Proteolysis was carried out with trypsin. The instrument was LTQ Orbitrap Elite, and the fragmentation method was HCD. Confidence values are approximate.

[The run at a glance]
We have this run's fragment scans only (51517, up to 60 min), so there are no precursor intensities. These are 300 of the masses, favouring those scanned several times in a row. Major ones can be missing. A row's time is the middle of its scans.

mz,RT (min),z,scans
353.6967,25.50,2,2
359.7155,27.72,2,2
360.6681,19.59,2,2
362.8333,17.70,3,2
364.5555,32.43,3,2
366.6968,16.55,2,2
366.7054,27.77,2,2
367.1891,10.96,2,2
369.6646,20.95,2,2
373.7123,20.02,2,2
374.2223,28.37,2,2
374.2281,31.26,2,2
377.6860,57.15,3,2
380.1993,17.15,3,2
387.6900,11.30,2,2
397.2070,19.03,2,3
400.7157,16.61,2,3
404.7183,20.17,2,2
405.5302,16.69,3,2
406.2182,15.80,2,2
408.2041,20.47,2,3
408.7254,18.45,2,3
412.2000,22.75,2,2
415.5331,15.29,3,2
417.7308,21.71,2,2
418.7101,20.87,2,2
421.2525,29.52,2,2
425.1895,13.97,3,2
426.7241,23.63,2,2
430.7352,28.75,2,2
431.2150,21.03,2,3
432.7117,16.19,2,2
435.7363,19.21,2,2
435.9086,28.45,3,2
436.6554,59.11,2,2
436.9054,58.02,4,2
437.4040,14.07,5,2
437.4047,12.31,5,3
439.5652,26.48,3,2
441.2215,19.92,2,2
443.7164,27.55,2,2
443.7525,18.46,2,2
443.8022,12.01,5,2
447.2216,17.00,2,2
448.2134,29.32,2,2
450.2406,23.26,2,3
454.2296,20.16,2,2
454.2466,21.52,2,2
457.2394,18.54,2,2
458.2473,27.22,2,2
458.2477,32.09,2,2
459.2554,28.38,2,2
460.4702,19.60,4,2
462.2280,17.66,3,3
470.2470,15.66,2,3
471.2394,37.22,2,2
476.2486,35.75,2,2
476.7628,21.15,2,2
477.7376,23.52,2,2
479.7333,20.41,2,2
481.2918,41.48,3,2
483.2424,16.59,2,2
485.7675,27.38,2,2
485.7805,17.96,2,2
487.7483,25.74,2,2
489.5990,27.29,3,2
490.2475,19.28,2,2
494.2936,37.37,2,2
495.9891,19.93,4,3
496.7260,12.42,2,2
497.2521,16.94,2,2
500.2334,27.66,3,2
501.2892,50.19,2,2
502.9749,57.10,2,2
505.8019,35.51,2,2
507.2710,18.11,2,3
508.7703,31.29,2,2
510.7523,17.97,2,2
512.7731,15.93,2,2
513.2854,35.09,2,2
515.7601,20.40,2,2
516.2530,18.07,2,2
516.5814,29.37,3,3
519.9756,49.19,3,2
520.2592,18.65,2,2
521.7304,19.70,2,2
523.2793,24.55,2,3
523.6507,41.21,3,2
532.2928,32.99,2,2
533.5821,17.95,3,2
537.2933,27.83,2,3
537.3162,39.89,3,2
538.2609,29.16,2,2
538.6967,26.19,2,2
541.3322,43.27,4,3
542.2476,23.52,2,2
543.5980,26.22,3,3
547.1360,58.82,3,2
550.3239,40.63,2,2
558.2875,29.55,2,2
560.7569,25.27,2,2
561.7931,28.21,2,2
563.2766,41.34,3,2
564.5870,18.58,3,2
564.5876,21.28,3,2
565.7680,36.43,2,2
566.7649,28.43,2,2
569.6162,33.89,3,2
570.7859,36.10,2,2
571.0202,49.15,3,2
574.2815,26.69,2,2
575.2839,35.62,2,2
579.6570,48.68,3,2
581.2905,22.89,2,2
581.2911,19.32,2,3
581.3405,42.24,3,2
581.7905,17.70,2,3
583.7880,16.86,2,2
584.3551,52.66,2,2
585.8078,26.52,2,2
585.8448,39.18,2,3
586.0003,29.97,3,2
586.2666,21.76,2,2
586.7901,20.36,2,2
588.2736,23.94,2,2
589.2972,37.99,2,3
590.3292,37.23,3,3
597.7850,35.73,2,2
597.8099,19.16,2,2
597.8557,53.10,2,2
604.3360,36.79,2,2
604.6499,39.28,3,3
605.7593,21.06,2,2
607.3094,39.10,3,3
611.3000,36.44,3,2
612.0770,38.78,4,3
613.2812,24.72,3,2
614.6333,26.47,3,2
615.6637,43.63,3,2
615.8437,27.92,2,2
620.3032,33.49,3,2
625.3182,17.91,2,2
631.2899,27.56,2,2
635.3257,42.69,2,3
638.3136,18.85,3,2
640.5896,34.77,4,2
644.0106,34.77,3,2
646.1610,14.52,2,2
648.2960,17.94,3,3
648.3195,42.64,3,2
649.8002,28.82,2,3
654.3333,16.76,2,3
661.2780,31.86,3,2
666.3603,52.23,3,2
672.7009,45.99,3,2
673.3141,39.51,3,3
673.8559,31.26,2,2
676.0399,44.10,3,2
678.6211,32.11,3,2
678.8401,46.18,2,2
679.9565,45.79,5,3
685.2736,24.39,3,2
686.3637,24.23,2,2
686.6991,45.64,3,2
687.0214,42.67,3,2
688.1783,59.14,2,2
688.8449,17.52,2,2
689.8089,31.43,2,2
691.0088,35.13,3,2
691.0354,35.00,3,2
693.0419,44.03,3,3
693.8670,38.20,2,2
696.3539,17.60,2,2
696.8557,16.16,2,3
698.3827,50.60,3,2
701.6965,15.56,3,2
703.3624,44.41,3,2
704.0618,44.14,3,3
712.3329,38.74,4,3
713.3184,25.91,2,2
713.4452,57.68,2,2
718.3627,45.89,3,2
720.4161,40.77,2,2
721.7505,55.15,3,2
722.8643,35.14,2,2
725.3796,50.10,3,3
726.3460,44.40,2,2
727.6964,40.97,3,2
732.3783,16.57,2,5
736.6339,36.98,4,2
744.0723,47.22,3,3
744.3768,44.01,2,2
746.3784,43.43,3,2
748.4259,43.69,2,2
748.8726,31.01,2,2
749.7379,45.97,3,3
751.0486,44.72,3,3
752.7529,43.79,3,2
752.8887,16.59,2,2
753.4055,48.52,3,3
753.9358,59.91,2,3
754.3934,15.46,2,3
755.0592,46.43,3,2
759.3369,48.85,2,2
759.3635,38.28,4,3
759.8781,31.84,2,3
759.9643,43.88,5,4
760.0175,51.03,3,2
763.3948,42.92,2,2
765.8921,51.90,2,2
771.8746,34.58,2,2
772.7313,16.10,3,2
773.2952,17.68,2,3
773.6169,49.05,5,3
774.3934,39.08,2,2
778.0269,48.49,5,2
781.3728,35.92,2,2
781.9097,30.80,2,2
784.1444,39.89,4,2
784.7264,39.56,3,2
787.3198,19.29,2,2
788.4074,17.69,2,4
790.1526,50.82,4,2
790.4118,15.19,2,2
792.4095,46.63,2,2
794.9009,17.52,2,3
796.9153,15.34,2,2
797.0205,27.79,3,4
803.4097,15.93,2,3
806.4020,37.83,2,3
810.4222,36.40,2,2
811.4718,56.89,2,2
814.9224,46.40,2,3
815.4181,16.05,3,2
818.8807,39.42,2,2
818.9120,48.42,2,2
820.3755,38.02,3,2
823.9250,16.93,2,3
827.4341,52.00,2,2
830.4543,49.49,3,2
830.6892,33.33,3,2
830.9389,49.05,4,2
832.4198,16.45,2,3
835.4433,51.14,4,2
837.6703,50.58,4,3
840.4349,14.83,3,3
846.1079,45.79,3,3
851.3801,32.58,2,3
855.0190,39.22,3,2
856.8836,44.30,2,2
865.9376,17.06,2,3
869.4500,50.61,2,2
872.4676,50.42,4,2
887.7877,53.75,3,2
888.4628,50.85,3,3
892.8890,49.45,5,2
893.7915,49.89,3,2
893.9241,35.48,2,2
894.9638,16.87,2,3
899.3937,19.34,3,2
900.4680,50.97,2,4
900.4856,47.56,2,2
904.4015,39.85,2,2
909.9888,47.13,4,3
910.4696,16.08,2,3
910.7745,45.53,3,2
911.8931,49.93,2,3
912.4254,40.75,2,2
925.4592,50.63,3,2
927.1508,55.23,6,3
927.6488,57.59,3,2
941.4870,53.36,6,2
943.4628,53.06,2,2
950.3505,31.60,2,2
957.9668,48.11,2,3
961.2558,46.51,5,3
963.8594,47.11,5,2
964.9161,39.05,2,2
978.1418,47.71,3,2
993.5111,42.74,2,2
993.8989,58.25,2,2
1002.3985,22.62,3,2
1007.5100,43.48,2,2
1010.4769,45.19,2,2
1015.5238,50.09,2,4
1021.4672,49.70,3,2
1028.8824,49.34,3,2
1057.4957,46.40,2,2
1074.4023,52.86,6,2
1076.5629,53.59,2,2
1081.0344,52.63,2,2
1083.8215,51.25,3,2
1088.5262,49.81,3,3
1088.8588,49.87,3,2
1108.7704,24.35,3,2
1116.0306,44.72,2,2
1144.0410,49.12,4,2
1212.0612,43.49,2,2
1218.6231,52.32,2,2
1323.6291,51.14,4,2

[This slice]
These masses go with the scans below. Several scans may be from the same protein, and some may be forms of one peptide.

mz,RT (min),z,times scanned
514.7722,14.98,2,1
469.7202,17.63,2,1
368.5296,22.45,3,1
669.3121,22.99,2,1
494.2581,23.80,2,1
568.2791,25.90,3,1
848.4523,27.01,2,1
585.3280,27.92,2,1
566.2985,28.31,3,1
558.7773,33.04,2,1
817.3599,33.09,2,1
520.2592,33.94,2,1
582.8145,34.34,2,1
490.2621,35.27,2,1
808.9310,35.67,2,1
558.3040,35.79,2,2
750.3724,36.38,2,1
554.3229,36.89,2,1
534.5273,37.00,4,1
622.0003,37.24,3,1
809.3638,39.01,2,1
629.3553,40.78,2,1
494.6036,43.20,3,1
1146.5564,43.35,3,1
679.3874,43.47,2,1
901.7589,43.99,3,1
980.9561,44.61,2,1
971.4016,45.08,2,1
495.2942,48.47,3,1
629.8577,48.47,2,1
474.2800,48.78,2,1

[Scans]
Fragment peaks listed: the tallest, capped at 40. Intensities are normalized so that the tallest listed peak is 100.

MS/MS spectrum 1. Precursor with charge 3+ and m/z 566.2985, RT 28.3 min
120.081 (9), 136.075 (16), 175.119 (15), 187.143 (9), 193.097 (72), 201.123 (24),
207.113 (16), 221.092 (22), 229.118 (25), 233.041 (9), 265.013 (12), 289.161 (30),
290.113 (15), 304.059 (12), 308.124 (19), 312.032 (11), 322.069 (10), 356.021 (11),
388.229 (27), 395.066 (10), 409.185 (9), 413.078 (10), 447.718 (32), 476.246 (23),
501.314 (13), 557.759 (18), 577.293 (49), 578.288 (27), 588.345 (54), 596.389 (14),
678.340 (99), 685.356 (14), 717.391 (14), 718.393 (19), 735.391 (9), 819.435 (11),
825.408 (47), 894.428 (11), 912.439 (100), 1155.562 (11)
Rank 1: VEVTISN(deam)DNQPVKPR - 40%; VEVTISNDN(deam)QPVKPR - 25%; VEVTISNDNQ(deam)PVKPR - 5%
Localization is not certain.
Fragment annotation (top candidate): 175.119 = y_1, 201.123 = a_2, 229.118 = b_2, 578.288 = y_10++, 596.389 = y_5, 685.356 = y_12++, 1155.562 = y_10

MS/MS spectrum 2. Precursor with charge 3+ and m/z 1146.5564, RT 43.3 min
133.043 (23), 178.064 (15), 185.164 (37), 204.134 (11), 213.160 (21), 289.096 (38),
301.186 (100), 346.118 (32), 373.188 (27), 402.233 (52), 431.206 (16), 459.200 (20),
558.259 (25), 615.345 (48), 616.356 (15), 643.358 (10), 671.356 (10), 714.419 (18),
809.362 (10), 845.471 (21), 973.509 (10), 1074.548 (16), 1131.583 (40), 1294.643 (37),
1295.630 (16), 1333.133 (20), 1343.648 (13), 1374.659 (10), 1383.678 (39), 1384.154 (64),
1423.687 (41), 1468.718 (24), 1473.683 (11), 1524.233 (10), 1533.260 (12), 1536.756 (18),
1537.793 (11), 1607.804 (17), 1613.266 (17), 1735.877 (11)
Rank 1: VIC(cam)QGITGSQGSFHTQQAIEYGTKMVGGVTPGK isolated at M+1 - 35%; VIC(cam)Q(deam)GITGSQGSFHTQQAIEYGTKMVGGVTPGK - 25%; VIC(cam)QGITGSQ(deam)GSFHTQQAIEYGTKMVGGVTPGK - 15%; VIC(cam)QGITGSQGSFHTQ(deam)QAIEYGTKMVGGVTPGK - 10%
A deamidated peptide is hard to tell from a heavier isotope of the unmodified one.
Fragment annotation (top candidate): 133.043 = imm(C(cam)), 185.164 = a_2, 204.134 = y_2, 213.160 = b_2, 289.096 = internal C(cam)Q, 301.186 = y_3, 346.118 = internal C(cam)QG, 373.188 = b_3, 402.233 = y_4, 459.200 = internal IC(cam)QG, 615.345 = y_7, 643.358 = a_6, 671.356 = b_6, 714.419 = y_8, 1295.630 = y_25-H2O++, 1333.133 = y_26++, 1374.659 = y_27-H2O++, 1383.678 = y_27++, 1468.718 = b_28++, 1524.233 = y_30-NH3++, 1735.877 = y_17

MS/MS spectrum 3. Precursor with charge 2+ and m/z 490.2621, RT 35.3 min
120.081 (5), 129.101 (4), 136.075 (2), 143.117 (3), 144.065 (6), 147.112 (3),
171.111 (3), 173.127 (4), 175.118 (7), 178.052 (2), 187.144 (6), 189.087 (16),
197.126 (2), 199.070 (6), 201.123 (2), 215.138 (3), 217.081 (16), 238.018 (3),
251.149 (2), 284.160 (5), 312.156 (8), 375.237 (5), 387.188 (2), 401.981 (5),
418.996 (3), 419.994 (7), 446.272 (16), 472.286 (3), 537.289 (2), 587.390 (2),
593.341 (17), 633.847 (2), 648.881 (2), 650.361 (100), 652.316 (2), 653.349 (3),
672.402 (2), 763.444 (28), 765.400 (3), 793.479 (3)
Rank 1: DTIGFATVR - 99%
Fragment annotation: 120.081 = imm(F), 143.117 = internal IG-CO, 171.111 = internal IG, 173.127 = internal TV-CO, 175.118 = y_1, 187.144 = internal TI-CO, 189.087 = a_2, 197.126 = internal TI-H2O, 199.070 = b_2-H2O, 201.123 = internal TV, 215.138 = internal TI, 217.081 = b_2, 312.156 = b_3-H2O, 375.237 = y_3, 387.188 = b_4, 446.272 = y_4, 593.341 = y_5, 650.361 = y_6, 763.444 = y_7

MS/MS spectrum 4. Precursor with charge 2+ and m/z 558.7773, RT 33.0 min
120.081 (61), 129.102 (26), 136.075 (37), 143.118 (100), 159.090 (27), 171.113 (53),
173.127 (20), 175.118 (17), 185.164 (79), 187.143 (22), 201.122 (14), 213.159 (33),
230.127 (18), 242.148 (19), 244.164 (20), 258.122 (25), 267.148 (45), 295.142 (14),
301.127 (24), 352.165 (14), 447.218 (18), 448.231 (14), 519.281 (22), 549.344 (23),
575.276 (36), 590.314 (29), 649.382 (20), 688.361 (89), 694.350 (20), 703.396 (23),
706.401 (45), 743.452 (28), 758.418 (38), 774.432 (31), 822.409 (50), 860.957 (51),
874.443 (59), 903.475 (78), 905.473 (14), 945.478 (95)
Rank 1: FFGATVTAM(ox)R - 90%
Fragment annotation: 120.081 = imm(F), 175.118 = y_1, 267.148 = a_2, 295.142 = b_2, 352.165 = b_3, 694.350 = y_6, 822.409 = y_8, 905.473 = y_9-CH4SO

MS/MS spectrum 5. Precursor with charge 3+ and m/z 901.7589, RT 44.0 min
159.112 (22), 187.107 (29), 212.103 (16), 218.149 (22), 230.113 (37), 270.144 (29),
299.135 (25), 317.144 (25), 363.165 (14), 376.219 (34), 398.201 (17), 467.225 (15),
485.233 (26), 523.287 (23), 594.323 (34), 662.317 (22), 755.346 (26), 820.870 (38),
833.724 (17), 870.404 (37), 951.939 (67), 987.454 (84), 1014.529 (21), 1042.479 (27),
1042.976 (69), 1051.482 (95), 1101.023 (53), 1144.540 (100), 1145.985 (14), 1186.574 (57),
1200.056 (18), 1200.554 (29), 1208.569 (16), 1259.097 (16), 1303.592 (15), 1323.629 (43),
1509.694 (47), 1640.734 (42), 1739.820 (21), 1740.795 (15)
Rank 1: VSTQSVQAYVMGEHGDSSFVAFSAAK - 99%
Fragment annotation: 159.112 = a_2, 187.107 = b_2, 212.103 = internal TQ-H2O, 218.149 = y_2, 230.113 = internal TQ, 270.144 = b_3-H2O, 299.135 = internal STQ-H2O, 317.144 = internal STQ, 363.165 = internal QAY, 376.219 = y_4, 398.201 = b_4-H2O, 485.233 = b_5-H2O, 523.287 = y_5, 594.323 = y_6, 662.317 = y_13++, 755.346 = y_15++, 820.870 = y_16++, 870.404 = y_17++, 951.939 = y_18++, 987.454 = y_19++, 1014.529 = y_10, 1042.479 = y_20-H2O++, 1042.976 = y_20-NH3++, 1051.482 = y_20++, 1101.023 = y_21++, 1144.540 = y_22++, 1186.574 = y_12, 1200.056 = y_23-NH3++, 1200.554 = y_23-NH3++ 13C, 1208.569 = y_23++, 1259.097 = y_24++, 1323.629 = y_13, 1509.694 = y_15, 1640.734 = y_16, 1739.820 = y_17

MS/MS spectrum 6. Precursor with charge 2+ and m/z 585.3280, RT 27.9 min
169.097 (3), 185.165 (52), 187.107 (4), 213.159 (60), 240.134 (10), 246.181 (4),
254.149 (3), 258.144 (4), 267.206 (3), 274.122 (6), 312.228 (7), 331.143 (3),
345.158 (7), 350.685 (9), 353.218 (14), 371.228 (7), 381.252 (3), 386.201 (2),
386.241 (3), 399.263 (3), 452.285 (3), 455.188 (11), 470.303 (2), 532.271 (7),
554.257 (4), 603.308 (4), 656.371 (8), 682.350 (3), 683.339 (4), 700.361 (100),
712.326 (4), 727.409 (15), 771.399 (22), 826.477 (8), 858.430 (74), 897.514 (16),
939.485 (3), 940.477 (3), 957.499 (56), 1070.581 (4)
Rank 1: VLVSAPAGNDVK - 99%
Fragment annotation: 169.097 = internal AP, 185.165 = a_2, 187.107 = internal VS, 213.159 = b_2, 240.134 = internal APA, 246.181 = y_2, 258.144 = internal VSA, 312.228 = b_3, 350.685 = y_7++, 371.228 = internal LVSA, 381.252 = b_4-H2O, 386.201 = y_8++, 399.263 = b_4, 452.285 = b_5-H2O, 455.188 = internal PAGND, 532.271 = y_5, 554.257 = internal PAGNDV, 603.308 = y_6, 682.350 = y_7-H2O, 683.339 = y_7-NH3, 700.361 = y_7, 771.399 = y_8, 858.430 = y_9, 939.485 = y_10-H2O, 940.477 = y_10-NH3, 957.499 = y_10, 1070.581 = y_11

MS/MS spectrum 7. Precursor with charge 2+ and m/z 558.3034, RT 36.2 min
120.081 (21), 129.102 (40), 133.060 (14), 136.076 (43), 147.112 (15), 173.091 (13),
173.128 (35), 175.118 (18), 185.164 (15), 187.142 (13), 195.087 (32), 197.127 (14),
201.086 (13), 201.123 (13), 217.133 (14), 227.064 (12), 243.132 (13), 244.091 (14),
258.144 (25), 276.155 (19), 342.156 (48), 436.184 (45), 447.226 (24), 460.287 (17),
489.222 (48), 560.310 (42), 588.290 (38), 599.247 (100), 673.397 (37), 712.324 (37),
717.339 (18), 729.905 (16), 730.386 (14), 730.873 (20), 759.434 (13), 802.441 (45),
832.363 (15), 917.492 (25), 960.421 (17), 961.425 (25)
Rank 1: EAIELLNSAR - 99%
Fragment annotation: 173.091 = a_2, 175.118 = y_1, 201.086 = b_2, 447.226 = y_4, 560.310 = y_5, 673.397 = y_6, 802.441 = y_7
Likely also present: GHFFVEDQIYC(cam)EK, charge 3, m/z 557.92; its peaks: 147.112 = y_1, 195.087 = b_2, 276.155 = y_2, 342.156 = b_3, 436.184 = y_3, 489.222 = b_4, 588.290 = b_5, 599.247 = y_4, 712.324 = y_5, 960.421 = b_8

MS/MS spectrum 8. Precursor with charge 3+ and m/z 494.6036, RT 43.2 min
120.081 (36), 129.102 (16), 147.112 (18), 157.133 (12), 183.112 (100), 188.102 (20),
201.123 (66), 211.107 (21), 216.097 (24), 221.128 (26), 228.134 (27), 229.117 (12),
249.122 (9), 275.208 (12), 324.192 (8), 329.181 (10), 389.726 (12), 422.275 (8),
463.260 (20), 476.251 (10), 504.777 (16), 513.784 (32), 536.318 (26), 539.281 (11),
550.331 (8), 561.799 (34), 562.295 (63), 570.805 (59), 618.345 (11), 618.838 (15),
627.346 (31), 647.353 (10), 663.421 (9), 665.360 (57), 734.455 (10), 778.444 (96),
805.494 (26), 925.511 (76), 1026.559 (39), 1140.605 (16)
Rank 1: EVINTFLENFKK - 99%
Fragment annotation: 120.081 = imm(F), 129.102 = y_1-H2O, 147.112 = y_1, 188.102 = internal NT-CO, 201.123 = a_2, 211.107 = b_2-H2O, 216.097 = internal NT, 221.128 = internal TF-CO, 228.134 = internal IN, 229.117 = b_2, 249.122 = internal TF, 275.208 = y_2, 324.192 = b_3-H2O, 329.181 = internal INT, 389.726 = y_6++, 422.275 = y_3, 463.260 = y_7++, 476.251 = internal INTF, 504.777 = y_8-H2O++, 513.784 = y_8++, 536.318 = y_4, 539.281 = b_5-H2O, 561.799 = y_9-H2O++, 562.295 = y_9-NH3++, 570.805 = y_9++, 618.345 = y_10-H2O++, 618.838 = y_10-NH3++, 627.346 = y_10++, 647.353 = y_5-H2O, 665.360 = y_5, 778.444 = y_6, 925.511 = y_7, 1026.559 = y_8, 1140.605 = y_9

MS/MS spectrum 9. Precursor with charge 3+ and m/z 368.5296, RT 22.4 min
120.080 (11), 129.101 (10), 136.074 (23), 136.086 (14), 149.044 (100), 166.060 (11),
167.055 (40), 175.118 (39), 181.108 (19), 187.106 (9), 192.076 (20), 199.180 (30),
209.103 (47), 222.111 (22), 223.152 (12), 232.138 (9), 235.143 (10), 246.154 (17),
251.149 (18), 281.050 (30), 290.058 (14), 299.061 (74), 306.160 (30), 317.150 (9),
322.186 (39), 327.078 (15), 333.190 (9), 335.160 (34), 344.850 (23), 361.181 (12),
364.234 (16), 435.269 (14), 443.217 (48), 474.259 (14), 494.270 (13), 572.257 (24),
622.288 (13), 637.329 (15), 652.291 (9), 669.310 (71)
Rank 1: AHLIPEHMR - 99%
Fragment annotation: 175.118 = y_1, 181.108 = a_2, 209.103 = b_2, 222.111 = y_3++, 223.152 = internal HL-CO, 251.149 = internal HL, 306.160 = y_2, 322.186 = b_3, 335.160 = y_5++, 344.850 = y_8+++, 364.234 = internal HLI, 435.269 = b_4, 443.217 = y_3, 572.257 = y_4, 652.291 = y_5-NH3, 669.310 = y_5

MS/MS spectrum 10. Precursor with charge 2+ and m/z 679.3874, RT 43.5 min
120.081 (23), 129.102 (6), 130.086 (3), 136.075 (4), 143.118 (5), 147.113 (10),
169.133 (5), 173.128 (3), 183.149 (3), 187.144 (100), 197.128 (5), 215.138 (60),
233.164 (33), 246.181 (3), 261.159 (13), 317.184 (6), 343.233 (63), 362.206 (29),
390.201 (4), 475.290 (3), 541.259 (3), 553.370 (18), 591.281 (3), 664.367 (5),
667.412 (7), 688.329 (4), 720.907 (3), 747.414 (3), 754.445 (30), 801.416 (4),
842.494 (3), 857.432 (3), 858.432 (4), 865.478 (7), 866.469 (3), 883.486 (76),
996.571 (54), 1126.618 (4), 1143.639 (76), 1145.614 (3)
Rank 1: TLFIESNPIPVK - 99%
Fragment annotation: 120.081 = imm(F), 129.102 = y_1-H2O, 130.086 = y_1-NH3, 147.113 = y_1, 187.144 = a_2, 197.128 = b_2-H2O, 215.138 = b_2, 233.164 = internal LF-CO, 246.181 = y_2, 261.159 = internal LF, 343.233 = y_3, 362.206 = b_3, 390.201 = internal FIE, 475.290 = b_4, 553.370 = y_5, 667.412 = y_6, 754.445 = y_7, 865.478 = y_8-H2O, 883.486 = y_8, 996.571 = y_9, 1126.618 = y_10-NH3, 1143.639 = y_10

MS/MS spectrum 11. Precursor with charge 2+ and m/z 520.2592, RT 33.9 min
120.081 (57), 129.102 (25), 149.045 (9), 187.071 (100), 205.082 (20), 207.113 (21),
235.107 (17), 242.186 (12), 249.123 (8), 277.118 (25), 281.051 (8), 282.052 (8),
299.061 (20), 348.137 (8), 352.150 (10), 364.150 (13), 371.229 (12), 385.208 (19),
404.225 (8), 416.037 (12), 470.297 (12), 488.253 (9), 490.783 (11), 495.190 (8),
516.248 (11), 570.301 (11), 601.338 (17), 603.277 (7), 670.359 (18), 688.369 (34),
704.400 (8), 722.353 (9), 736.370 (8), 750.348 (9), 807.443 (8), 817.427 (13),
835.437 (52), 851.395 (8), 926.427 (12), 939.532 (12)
Rank 1: IKEVMSFEG - 99%
Fragment annotation: 120.081 = imm(F), 187.071 = y_2-H2O, 205.082 = y_2, 207.113 = internal SF-CO, 235.107 = internal SF, 242.186 = b_2, 249.123 = internal FE-CO, 277.118 = internal FE, 352.150 = y_3, 364.150 = internal SFE, 371.229 = b_3, 470.297 = b_4, 488.253 = internal KEVM, 495.190 = internal MSFE, 601.338 = b_5, 670.359 = b_6-H2O, 688.369 = b_6, 807.443 = a_7, 817.427 = b_7-H2O, 835.437 = b_7, 926.427 = y_8

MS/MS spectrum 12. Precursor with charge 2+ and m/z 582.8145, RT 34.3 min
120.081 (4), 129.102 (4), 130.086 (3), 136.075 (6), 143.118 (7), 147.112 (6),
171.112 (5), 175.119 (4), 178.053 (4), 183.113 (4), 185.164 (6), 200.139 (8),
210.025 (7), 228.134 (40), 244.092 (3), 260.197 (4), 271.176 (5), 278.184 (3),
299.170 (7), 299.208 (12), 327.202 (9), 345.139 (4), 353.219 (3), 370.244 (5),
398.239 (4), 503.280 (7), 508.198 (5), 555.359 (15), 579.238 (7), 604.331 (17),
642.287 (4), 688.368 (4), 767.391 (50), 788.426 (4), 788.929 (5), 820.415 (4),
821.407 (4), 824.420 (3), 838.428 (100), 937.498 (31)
Rank 1: GGLVAYTNEIK - 99%
Fragment annotation: 129.102 = y_1-H2O, 130.086 = y_1-NH3, 136.075 = imm(Y), 143.118 = internal GL-CO, 147.112 = y_1, 171.112 = internal GL, 200.139 = a_3, 228.134 = b_3, 244.092 = internal NE, 260.197 = y_2, 299.208 = a_4, 327.202 = b_4, 345.139 = internal TNE, 370.244 = a_5, 398.239 = b_5, 503.280 = y_4, 604.331 = y_5, 767.391 = y_6, 820.415 = y_7-H2O, 821.407 = y_7-NH3, 838.428 = y_7, 937.498 = y_8

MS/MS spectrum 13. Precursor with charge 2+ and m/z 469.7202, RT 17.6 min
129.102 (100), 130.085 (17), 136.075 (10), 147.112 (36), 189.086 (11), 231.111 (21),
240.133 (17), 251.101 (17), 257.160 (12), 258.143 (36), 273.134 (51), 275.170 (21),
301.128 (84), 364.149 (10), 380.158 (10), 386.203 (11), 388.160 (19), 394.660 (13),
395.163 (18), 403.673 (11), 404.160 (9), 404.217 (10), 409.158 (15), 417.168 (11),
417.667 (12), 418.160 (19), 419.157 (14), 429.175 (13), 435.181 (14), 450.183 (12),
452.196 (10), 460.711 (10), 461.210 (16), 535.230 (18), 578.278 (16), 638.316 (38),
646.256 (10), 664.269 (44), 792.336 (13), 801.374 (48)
Rank 1: HYSFEQK - 99%
Fragment annotation: 129.102 = y_1-H2O, 130.085 = y_1-NH3, 136.075 = imm(Y), 147.112 = y_1, 251.101 = internal YS, 257.160 = y_2-H2O, 258.143 = y_2-NH3, 273.134 = a_2, 275.170 = y_2, 301.128 = b_2, 364.149 = internal SFE, 386.203 = y_3-H2O, 388.160 = b_3, 460.711 = p-H2O++, 461.210 = p-NH3++, 535.230 = b_4, 638.316 = y_5, 646.256 = b_5-H2O, 664.269 = b_5, 801.374 = y_6

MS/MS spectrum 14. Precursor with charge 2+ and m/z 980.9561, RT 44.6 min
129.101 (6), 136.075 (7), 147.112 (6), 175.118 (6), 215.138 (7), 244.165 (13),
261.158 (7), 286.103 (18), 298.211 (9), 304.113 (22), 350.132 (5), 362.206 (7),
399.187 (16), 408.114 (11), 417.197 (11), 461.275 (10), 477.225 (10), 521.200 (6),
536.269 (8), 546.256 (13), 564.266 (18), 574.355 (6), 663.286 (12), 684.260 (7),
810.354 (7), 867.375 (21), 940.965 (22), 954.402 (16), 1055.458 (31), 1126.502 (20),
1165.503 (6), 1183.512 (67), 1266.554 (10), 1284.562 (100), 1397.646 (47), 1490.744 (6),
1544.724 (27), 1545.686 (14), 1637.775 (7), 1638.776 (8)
Rank 1: SDTLFITGATSGFGEAC(cam)AR - 99%
Fragment annotation: 175.118 = y_1, 215.138 = internal TL, 261.158 = internal LF, 286.103 = b_3-H2O, 304.113 = b_3, 362.206 = internal TLF, 399.187 = b_4-H2O, 417.197 = b_4, 477.225 = y_4, 536.269 = a_5, 546.256 = b_5-H2O, 564.266 = b_5, 663.286 = y_6, 810.354 = y_7, 867.375 = y_8, 954.402 = y_9, 1055.458 = y_10, 1126.502 = y_11, 1165.503 = y_12-H2O, 1183.512 = y_12, 1266.554 = y_13-H2O, 1284.562 = y_13, 1397.646 = y_14, 1544.724 = y_15

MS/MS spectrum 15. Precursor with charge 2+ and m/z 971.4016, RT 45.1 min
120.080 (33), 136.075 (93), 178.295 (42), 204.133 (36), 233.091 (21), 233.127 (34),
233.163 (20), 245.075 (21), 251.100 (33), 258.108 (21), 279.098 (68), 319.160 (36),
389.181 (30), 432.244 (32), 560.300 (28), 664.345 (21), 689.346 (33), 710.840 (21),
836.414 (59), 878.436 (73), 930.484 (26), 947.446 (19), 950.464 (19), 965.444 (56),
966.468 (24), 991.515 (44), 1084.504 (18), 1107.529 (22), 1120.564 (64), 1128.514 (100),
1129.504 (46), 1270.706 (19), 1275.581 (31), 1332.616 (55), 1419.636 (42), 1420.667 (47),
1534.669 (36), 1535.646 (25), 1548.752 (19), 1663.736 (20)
Rank 1: YDEDSGFYEFEQLDGK - 99%
Fragment annotation: 120.080 = imm(F), 136.075 = imm(Y), 204.133 = y_2, 245.075 = internal DE, 251.100 = a_2, 258.108 = internal EQ, 279.098 = b_2, 319.160 = y_3, 432.244 = y_4, 560.300 = y_5, 689.346 = y_6, 836.414 = y_7, 947.446 = y_8-H2O, 965.444 = y_8, 1128.514 = y_9, 1275.581 = y_10, 1332.616 = y_11, 1419.636 = y_12, 1534.669 = y_13, 1663.736 = y_14

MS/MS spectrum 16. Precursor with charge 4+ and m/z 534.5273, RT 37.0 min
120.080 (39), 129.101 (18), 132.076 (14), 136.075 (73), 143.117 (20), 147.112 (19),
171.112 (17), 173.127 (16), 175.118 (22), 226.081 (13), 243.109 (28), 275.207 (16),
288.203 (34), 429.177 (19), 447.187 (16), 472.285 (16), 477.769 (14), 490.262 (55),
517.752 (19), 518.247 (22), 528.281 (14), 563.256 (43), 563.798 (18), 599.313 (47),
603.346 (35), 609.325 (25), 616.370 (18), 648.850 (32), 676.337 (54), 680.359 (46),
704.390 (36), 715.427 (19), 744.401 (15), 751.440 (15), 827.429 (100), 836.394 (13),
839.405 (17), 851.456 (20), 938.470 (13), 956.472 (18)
Rank 1: HPDVNIYVAAVDSHLNDKK - 98%
Fragment annotation: 129.101 = y_1-H2O, 136.075 = imm(Y), 147.112 = y_1, 275.207 = y_2, 490.262 = internal VNIY, 528.281 = y_9++, 563.256 = b_5, 563.798 = y_10++, 599.313 = y_11++, 648.850 = y_12++, 676.337 = b_6, 839.405 = b_7, 938.470 = b_8, 956.472 = y_8

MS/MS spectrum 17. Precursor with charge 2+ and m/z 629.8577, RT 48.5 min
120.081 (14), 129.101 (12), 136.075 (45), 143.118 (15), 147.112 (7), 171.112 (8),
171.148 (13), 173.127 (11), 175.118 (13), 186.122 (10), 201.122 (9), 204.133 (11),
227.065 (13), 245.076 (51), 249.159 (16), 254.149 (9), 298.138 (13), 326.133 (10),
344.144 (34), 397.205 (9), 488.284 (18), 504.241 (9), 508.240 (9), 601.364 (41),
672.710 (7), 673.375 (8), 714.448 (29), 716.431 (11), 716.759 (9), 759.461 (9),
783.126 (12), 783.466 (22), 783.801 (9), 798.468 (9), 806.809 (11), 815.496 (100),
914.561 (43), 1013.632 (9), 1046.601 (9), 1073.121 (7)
Rank 1: EDVVTILNNLK isolated at M+1 - 99%
Fragment annotation: 129.101 = y_1-H2O, 147.112 = y_1, 173.127 = internal VT-CO, 201.122 = internal VT, 227.065 = b_2-H2O, 245.076 = b_2, 326.133 = b_3-H2O, 344.144 = b_3, 488.284 = y_4, 601.364 = y_5, 714.448 = y_6, 798.468 = y_7-NH3, 815.496 = y_7, 914.561 = y_8, 1013.632 = y_9

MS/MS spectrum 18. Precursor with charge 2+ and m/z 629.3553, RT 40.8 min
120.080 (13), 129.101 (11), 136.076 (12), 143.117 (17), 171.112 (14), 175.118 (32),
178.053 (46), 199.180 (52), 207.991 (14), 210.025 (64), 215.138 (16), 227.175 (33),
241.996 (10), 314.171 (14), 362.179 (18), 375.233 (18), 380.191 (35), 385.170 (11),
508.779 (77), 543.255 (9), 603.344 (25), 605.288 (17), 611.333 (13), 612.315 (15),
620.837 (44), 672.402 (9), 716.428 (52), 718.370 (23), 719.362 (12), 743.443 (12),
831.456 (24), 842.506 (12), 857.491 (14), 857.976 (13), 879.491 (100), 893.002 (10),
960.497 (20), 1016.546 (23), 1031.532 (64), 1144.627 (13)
Rank 1: LLAELLNENTK - 99%
Fragment annotation: 129.101 = y_1-H2O, 199.180 = a_2, 227.175 = b_2, 314.171 = internal LAE, 605.288 = y_5, 620.837 = p-NH3++, 718.370 = y_6, 831.456 = y_7, 960.497 = y_8, 1031.532 = y_9, 1144.627 = y_10

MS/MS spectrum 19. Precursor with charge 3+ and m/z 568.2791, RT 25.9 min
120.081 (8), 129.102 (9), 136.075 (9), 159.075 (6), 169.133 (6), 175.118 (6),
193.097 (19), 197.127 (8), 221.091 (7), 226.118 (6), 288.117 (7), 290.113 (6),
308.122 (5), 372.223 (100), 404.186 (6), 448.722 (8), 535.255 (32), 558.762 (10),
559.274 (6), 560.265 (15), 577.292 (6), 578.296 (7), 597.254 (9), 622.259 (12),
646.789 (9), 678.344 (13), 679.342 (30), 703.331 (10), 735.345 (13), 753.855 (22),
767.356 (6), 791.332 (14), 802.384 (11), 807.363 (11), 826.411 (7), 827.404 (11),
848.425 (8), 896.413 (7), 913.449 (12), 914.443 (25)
Rank 1: VPTLVNC(cam)KPC(cam)DGSGAK - 90%
Fragment annotation: 129.102 = y_1-H2O, 169.133 = a_2, 197.127 = b_2, 535.255 = y_15+++, 597.254 = y_11++, 646.789 = y_12++, 703.331 = y_13++, 753.855 = y_14++, 791.332 = y_8, 802.384 = y_15++

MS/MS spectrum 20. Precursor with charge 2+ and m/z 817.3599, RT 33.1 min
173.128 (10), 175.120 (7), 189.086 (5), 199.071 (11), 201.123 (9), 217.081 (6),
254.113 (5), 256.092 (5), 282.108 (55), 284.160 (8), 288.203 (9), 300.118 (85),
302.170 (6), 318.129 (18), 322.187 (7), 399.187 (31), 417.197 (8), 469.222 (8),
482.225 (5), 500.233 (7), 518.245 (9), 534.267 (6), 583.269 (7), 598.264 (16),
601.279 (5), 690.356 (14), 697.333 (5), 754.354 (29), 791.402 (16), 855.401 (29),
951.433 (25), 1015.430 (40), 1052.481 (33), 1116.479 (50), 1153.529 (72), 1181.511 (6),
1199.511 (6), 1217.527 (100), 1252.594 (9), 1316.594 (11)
Rank 1: DTTVTTC(cam)TGVEM(ox)FR - 99%
Fragment annotation: 173.128 = internal TV-CO, 175.120 = y_1, 189.086 = a_2, 199.071 = b_2-H2O, 201.123 = internal TV, 217.081 = b_2, 284.160 = internal TTV-H2O, 300.118 = b_3-H2O, 302.170 = internal TTV, 318.129 = b_3, 322.187 = y_2, 399.187 = b_4-H2O, 417.197 = b_4, 469.222 = y_3, 500.233 = b_5-H2O, 518.245 = b_5, 534.267 = y_4-CH4SO, 598.264 = y_4, 601.279 = b_6-H2O, 690.356 = y_6-CH4SO, 697.333 = y_5, 754.354 = y_6, 791.402 = y_7-CH4SO, 855.401 = y_7, 951.433 = y_8-CH4SO, 1015.430 = y_8, 1052.481 = y_9-CH4SO, 1116.479 = y_9, 1153.529 = y_10-CH4SO, 1199.511 = y_10-H2O, 1217.527 = y_10, 1252.594 = y_11-CH4SO, 1316.594 = y_11

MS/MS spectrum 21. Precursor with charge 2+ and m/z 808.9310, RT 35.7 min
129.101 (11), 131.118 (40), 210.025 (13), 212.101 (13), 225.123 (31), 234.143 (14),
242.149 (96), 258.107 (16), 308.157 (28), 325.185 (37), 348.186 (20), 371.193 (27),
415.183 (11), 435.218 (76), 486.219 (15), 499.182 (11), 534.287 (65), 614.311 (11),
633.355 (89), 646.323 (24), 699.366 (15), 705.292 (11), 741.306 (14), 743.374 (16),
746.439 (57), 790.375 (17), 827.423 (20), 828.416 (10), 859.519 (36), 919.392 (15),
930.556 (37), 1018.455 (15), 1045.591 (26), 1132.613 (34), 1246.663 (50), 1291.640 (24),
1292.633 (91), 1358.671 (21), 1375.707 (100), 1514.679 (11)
Rank 1: LQENSDALIVVSNSK - 90%
Fragment annotation: 129.101 = y_1-H2O, 225.123 = b_2-NH3, 234.143 = y_2, 242.149 = b_2, 258.107 = internal QE, 348.186 = y_3, 371.193 = b_3, 435.218 = y_4, 534.287 = y_5, 633.355 = y_6, 741.306 = b_7-NH3, 743.374 = y_14-H2O++, 746.439 = y_7, 859.519 = y_8, 930.556 = y_9, 1045.591 = y_10, 1132.613 = y_11, 1246.663 = y_12, 1358.671 = y_13-NH3, 1375.707 = y_13

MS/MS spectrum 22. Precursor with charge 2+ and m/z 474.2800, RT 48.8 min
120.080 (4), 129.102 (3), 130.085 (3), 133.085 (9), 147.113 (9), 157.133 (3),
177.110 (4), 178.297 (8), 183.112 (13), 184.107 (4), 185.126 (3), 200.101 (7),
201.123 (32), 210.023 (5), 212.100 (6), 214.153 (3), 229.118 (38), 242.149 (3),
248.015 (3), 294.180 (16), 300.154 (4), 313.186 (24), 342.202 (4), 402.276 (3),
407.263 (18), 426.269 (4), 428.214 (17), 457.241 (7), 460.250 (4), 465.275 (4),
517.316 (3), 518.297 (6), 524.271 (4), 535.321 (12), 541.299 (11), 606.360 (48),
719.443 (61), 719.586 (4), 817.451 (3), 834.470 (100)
Rank 1: IDIAQLFK - 99%
Fragment annotation: 120.080 = imm(F), 129.102 = y_1-H2O, 130.085 = y_1-NH3, 147.113 = y_1, 157.133 = internal IA-CO, 185.126 = internal IA, 200.101 = internal AQ, 201.123 = a_2, 214.153 = internal QL-CO, 229.118 = b_2, 242.149 = internal QL, 294.180 = y_2, 300.154 = internal DIA, 313.186 = internal IAQ, 342.202 = b_3, 407.263 = y_3, 426.269 = internal IAQL, 428.214 = internal DIAQ, 460.250 = internal AQLF, 465.275 = p-H2O++, 517.316 = y_4-H2O, 518.297 = y_4-NH3, 524.271 = b_5-NH3, 535.321 = y_4, 541.299 = b_5, 606.360 = y_5, 719.443 = y_6, 817.451 = y_7-NH3, 834.470 = y_7

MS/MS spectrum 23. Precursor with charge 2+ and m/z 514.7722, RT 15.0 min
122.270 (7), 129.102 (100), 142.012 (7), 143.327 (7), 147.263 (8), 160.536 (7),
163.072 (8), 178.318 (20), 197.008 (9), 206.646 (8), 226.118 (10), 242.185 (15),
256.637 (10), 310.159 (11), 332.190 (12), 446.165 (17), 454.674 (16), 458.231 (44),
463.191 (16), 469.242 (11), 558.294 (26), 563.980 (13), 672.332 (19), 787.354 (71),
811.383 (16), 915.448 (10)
Rank 1: LKDNPENKA - 99%
Fragment annotation: 242.185 = b_2, 332.190 = y_3, 458.231 = y_8++, 469.242 = internal PENK, 558.294 = y_5, 672.332 = y_6, 787.354 = y_7, 811.383 = b_7, 915.448 = y_8

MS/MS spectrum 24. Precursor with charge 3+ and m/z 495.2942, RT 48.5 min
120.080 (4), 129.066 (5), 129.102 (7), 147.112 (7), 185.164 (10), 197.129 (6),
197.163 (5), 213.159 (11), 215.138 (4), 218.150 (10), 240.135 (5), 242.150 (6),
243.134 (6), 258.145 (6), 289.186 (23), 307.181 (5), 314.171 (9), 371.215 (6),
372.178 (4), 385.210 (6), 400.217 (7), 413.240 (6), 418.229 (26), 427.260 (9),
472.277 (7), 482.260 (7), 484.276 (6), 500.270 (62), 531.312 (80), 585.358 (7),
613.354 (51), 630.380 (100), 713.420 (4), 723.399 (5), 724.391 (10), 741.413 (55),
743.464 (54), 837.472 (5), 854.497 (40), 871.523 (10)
Rank 1: KEEILQIVLEAAK - 99%
Fragment annotation: 129.102 = y_1-H2O, 147.112 = y_1, 185.164 = internal IV-CO, 213.159 = internal IV, 215.138 = internal EI-CO, 218.150 = y_2, 240.135 = b_2-H2O, 242.150 = internal LQ, 243.134 = internal EI, 258.145 = b_2, 289.186 = y_3, 307.181 = b_5++, 314.171 = internal LEA, 372.178 = internal EEI, 385.210 = internal LEAA, 400.217 = y_4-H2O, 413.240 = internal VLEA, 418.229 = y_4, 427.260 = y_8-H2O++, 472.277 = a_4, 482.260 = b_4-H2O, 484.276 = internal EILQ, 500.270 = b_4, 531.312 = y_5, 585.358 = a_5, 613.354 = b_5, 630.380 = y_6, 713.420 = a_6, 723.399 = b_6-H2O, 724.391 = b_6-NH3, 741.413 = b_6, 743.464 = y_7, 837.472 = b_7-NH3, 854.497 = b_7, 871.523 = y_8

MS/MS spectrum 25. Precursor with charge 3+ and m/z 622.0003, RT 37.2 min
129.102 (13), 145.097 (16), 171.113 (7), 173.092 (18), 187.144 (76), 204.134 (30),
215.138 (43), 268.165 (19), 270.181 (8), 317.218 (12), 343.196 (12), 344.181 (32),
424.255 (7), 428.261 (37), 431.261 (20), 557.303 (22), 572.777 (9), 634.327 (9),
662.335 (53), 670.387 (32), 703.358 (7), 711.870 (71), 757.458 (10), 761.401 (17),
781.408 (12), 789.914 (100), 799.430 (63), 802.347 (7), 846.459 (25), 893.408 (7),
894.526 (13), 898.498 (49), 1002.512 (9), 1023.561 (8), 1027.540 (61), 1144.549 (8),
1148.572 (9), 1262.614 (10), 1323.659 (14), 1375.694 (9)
Rank 1: ATIGVVGNEEHNLVNIGK - 99%
Fragment annotation: 129.102 = y_1-H2O, 145.097 = a_2, 171.113 = internal IG, 173.092 = b_2, 187.144 = internal TI-CO, 204.134 = y_2, 215.138 = internal TI, 268.165 = b_3-H2O, 270.181 = internal IGV, 317.218 = y_3, 343.196 = b_4, 424.255 = b_5-H2O, 431.261 = y_4, 662.335 = y_12++, 703.358 = y_13-NH3++, 711.870 = y_13++, 757.458 = y_7, 761.401 = y_14++, 781.408 = y_15-NH3++, 789.914 = y_15++, 846.459 = y_16++, 1023.561 = y_9, 1323.659 = y_12

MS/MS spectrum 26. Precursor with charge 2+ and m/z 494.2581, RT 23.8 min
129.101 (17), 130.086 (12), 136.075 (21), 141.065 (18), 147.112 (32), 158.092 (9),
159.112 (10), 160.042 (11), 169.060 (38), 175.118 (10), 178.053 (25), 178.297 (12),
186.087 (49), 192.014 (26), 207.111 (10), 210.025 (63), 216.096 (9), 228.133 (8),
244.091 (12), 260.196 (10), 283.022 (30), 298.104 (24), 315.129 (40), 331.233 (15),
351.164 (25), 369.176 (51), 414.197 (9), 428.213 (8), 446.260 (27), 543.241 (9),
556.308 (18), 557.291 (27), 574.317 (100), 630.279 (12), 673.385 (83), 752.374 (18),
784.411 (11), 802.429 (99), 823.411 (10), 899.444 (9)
Rank 1: ANEVQDAIK - 99%
Fragment annotation: 129.101 = y_1-H2O, 130.086 = y_1-NH3, 147.112 = y_1, 158.092 = a_2, 169.060 = b_2-NH3, 186.087 = b_2, 216.096 = internal NE-CO, 228.133 = internal VQ, 244.091 = internal NE, 260.196 = y_2, 298.104 = b_3-NH3, 315.129 = b_3, 331.233 = y_3, 414.197 = b_4, 428.213 = internal QDAI, 446.260 = y_4, 556.308 = y_5-H2O, 557.291 = y_5-NH3, 574.317 = y_5, 673.385 = y_6, 784.411 = y_7-H2O, 802.429 = y_7, 899.444 = y_8-NH3

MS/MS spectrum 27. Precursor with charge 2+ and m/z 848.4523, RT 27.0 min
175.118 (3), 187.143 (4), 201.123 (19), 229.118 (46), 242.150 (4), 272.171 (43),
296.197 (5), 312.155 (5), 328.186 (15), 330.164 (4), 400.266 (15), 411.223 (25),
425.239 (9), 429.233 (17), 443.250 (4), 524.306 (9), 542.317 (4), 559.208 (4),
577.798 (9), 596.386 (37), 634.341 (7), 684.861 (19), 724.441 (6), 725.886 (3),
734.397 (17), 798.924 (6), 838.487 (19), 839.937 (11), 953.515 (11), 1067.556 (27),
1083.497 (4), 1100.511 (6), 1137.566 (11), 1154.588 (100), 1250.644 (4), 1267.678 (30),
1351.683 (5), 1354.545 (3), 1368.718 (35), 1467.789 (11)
Rank 1: VEVTISNDNQPVKPR - 99%
Fragment annotation: 175.118 = y_1, 201.123 = a_2, 229.118 = b_2, 272.171 = y_2, 312.155 = internal EVT-H2O, 328.186 = b_3, 330.164 = internal EVT, 400.266 = y_3, 411.223 = b_4-H2O, 429.233 = b_4, 443.250 = internal EVTI, 524.306 = b_5-H2O, 542.317 = b_5, 577.798 = y_10++, 596.386 = y_5, 634.341 = y_11++, 684.861 = y_12++, 724.441 = y_6, 725.886 = y_13-NH3++, 734.397 = y_13++, 798.924 = y_14++, 838.487 = y_7, 839.937 = p-NH3++, 953.515 = y_8, 1067.556 = y_9, 1083.497 = b_10-NH3, 1100.511 = b_10, 1137.566 = y_10-NH3, 1154.588 = y_10, 1250.644 = y_11-NH3, 1267.678 = y_11, 1351.683 = y_12-NH3, 1368.718 = y_12, 1467.789 = y_13

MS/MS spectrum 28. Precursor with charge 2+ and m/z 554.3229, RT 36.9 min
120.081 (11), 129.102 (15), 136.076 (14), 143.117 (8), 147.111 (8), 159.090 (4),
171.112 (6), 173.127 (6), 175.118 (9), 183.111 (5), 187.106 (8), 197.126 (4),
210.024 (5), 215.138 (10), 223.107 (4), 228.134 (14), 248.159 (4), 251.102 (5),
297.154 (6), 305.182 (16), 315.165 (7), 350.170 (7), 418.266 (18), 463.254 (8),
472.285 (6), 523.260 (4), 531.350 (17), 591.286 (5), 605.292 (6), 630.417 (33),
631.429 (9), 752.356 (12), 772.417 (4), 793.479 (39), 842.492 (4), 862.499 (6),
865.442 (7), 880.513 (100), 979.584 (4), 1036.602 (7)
Rank 1: AGVSYVIIGTK - 99%
Fragment annotation: 129.102 = y_1-H2O, 136.076 = imm(Y), 143.117 = internal IG-CO, 147.111 = y_1, 171.112 = internal IG, 187.106 = internal VS, 223.107 = internal SY-CO, 228.134 = b_3, 248.159 = y_2, 251.102 = internal SY, 297.154 = b_4-H2O, 305.182 = y_3, 315.165 = b_4, 350.170 = internal VSY, 418.266 = y_4, 463.254 = internal SYVI, 531.350 = y_5, 630.417 = y_6, 793.479 = y_7, 862.499 = y_8-H2O, 880.513 = y_8, 979.584 = y_9, 1036.602 = y_10

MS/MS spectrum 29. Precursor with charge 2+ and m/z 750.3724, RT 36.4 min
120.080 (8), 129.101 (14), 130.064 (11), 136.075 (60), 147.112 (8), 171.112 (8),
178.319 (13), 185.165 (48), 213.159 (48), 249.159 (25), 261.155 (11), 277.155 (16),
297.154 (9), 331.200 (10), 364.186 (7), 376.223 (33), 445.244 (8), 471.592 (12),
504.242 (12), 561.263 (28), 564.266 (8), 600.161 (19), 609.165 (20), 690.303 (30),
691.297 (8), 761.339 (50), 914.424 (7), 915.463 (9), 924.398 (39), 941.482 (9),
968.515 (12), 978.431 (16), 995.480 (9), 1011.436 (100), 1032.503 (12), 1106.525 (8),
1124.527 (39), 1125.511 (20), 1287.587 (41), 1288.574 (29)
Rank 1: LVYLSYAEGGGAGDK - 99%
Fragment annotation: 129.101 = y_1-H2O, 136.075 = imm(Y), 147.112 = y_1, 185.165 = a_2, 213.159 = b_2, 249.159 = internal YL-CO, 277.155 = internal YL, 364.186 = internal YLS, 376.223 = b_3, 504.242 = y_6, 561.263 = y_7, 690.303 = y_8, 761.339 = y_9, 924.398 = y_10, 1011.436 = y_11, 1106.525 = y_12-H2O, 1124.527 = y_12, 1287.587 = y_13

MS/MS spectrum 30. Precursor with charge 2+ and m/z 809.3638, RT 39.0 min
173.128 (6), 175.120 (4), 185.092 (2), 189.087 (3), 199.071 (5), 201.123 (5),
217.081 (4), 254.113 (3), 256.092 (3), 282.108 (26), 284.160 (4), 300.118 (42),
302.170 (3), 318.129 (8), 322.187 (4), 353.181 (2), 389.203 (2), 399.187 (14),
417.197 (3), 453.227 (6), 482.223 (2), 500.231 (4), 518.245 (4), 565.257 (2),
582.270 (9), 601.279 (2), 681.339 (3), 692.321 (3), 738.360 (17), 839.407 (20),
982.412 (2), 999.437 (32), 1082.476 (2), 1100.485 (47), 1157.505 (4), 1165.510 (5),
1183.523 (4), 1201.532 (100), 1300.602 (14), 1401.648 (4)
Relative to scan 20, this peptide measures about 15.99 Da lighter. Shared peaks include scan 20's b_2, b_3, b_4, b_5, y_1 and y_2. Moved by the same mass: scan 20's y_3 to 453.227, y_4 to 582.270, y_5 to 681.339, y_6 to 738.360, y_7 to 839.407.
Rank 1: DTTVTTC(cam)TGVEMFR - 99%
Fragment annotation: 173.128 = internal TV-CO, 175.120 = y_1, 189.087 = a_2, 199.071 = b_2-H2O, 201.123 = internal TV, 217.081 = b_2, 284.160 = internal TTV-H2O, 300.118 = b_3-H2O, 302.170 = internal TTV, 318.129 = b_3, 322.187 = y_2, 389.203 = a_4, 399.187 = b_4-H2O, 417.197 = b_4, 453.227 = y_3, 518.245 = b_5, 582.270 = y_4, 681.339 = y_5, 692.321 = y_12-H2O++, 738.360 = y_6, 839.407 = y_7, 982.412 = y_8-NH3, 999.437 = y_8, 1082.476 = y_9-H2O, 1100.485 = y_9, 1165.510 = b_11, 1183.523 = y_10-H2O, 1201.532 = y_10, 1300.602 = y_11, 1401.648 = y_12

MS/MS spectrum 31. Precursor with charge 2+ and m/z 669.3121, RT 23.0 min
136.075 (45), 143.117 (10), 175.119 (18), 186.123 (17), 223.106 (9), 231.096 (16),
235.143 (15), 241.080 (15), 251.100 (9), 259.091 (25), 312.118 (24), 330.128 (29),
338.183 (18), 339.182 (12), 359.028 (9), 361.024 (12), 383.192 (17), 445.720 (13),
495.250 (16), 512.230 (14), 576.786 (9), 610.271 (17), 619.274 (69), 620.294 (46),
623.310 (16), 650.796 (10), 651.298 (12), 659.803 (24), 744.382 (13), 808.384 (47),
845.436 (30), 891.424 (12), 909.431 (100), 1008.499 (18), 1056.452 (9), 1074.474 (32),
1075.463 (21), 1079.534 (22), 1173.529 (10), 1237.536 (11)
Rank 1: EEAVTGQSEM(ox)LK - 90%
Fragment annotation: 231.096 = a_2, 241.080 = b_2-H2O, 259.091 = b_2, 312.118 = b_3-H2O, 330.128 = b_3, 512.230 = b_5-H2O, 623.310 = y_5, 744.382 = y_7-CH4SO, 808.384 = y_7, 845.436 = y_8-CH4SO, 891.424 = y_8-H2O, 909.431 = y_8, 1008.499 = y_9, 1079.534 = y_10

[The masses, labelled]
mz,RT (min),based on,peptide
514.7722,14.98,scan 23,LKDNPENKA
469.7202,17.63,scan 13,HYSFEQK
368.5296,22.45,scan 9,AHLIPEHMR
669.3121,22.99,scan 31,EEAVTGQSEM(ox)LK
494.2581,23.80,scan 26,ANEVQDAIK
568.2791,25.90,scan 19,VPTLVNC(cam)KPC(cam)DGSGAK
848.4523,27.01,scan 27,VEVTISNDNQPVKPR
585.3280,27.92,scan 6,VLVSAPAGNDVK
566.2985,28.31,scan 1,VEVTISN(deam)DNQPVKPR (only a guess)
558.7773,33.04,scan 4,FFGATVTAM(ox)R
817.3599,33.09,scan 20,DTTVTTC(cam)TGVEM(ox)FR
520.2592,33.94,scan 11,IKEVMSFEG
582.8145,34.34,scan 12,GGLVAYTNEIK
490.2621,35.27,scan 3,DTIGFATVR
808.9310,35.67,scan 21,LQENSDALIVVSNSK
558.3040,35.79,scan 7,EAIELLNSAR
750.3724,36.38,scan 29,LVYLSYAEGGGAGDK
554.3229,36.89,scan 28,AGVSYVIIGTK
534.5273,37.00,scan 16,HPDVNIYVAAVDSHLNDKK
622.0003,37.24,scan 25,ATIGVVGNEEHNLVNIGK
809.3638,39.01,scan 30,DTTVTTC(cam)TGVEMFR
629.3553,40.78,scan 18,LLAELLNENTK
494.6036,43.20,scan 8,EVINTFLENFKK
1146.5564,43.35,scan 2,VIC(cam)QGITGSQGSFHTQQAIEYGTKMVGGVTPGK isolated at M+1 (uncertain)
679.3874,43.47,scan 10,TLFIESNPIPVK
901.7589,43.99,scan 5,VSTQSVQAYVMGEHGDSSFVAFSAAK
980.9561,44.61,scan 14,SDTLFITGATSGFGEAC(cam)AR
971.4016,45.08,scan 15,YDEDSGFYEFEQLDGK
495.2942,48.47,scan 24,KEEILQIVLEAAK
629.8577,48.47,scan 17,EDVVTILNNLK isolated at M+1
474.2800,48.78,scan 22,IDIAQLFK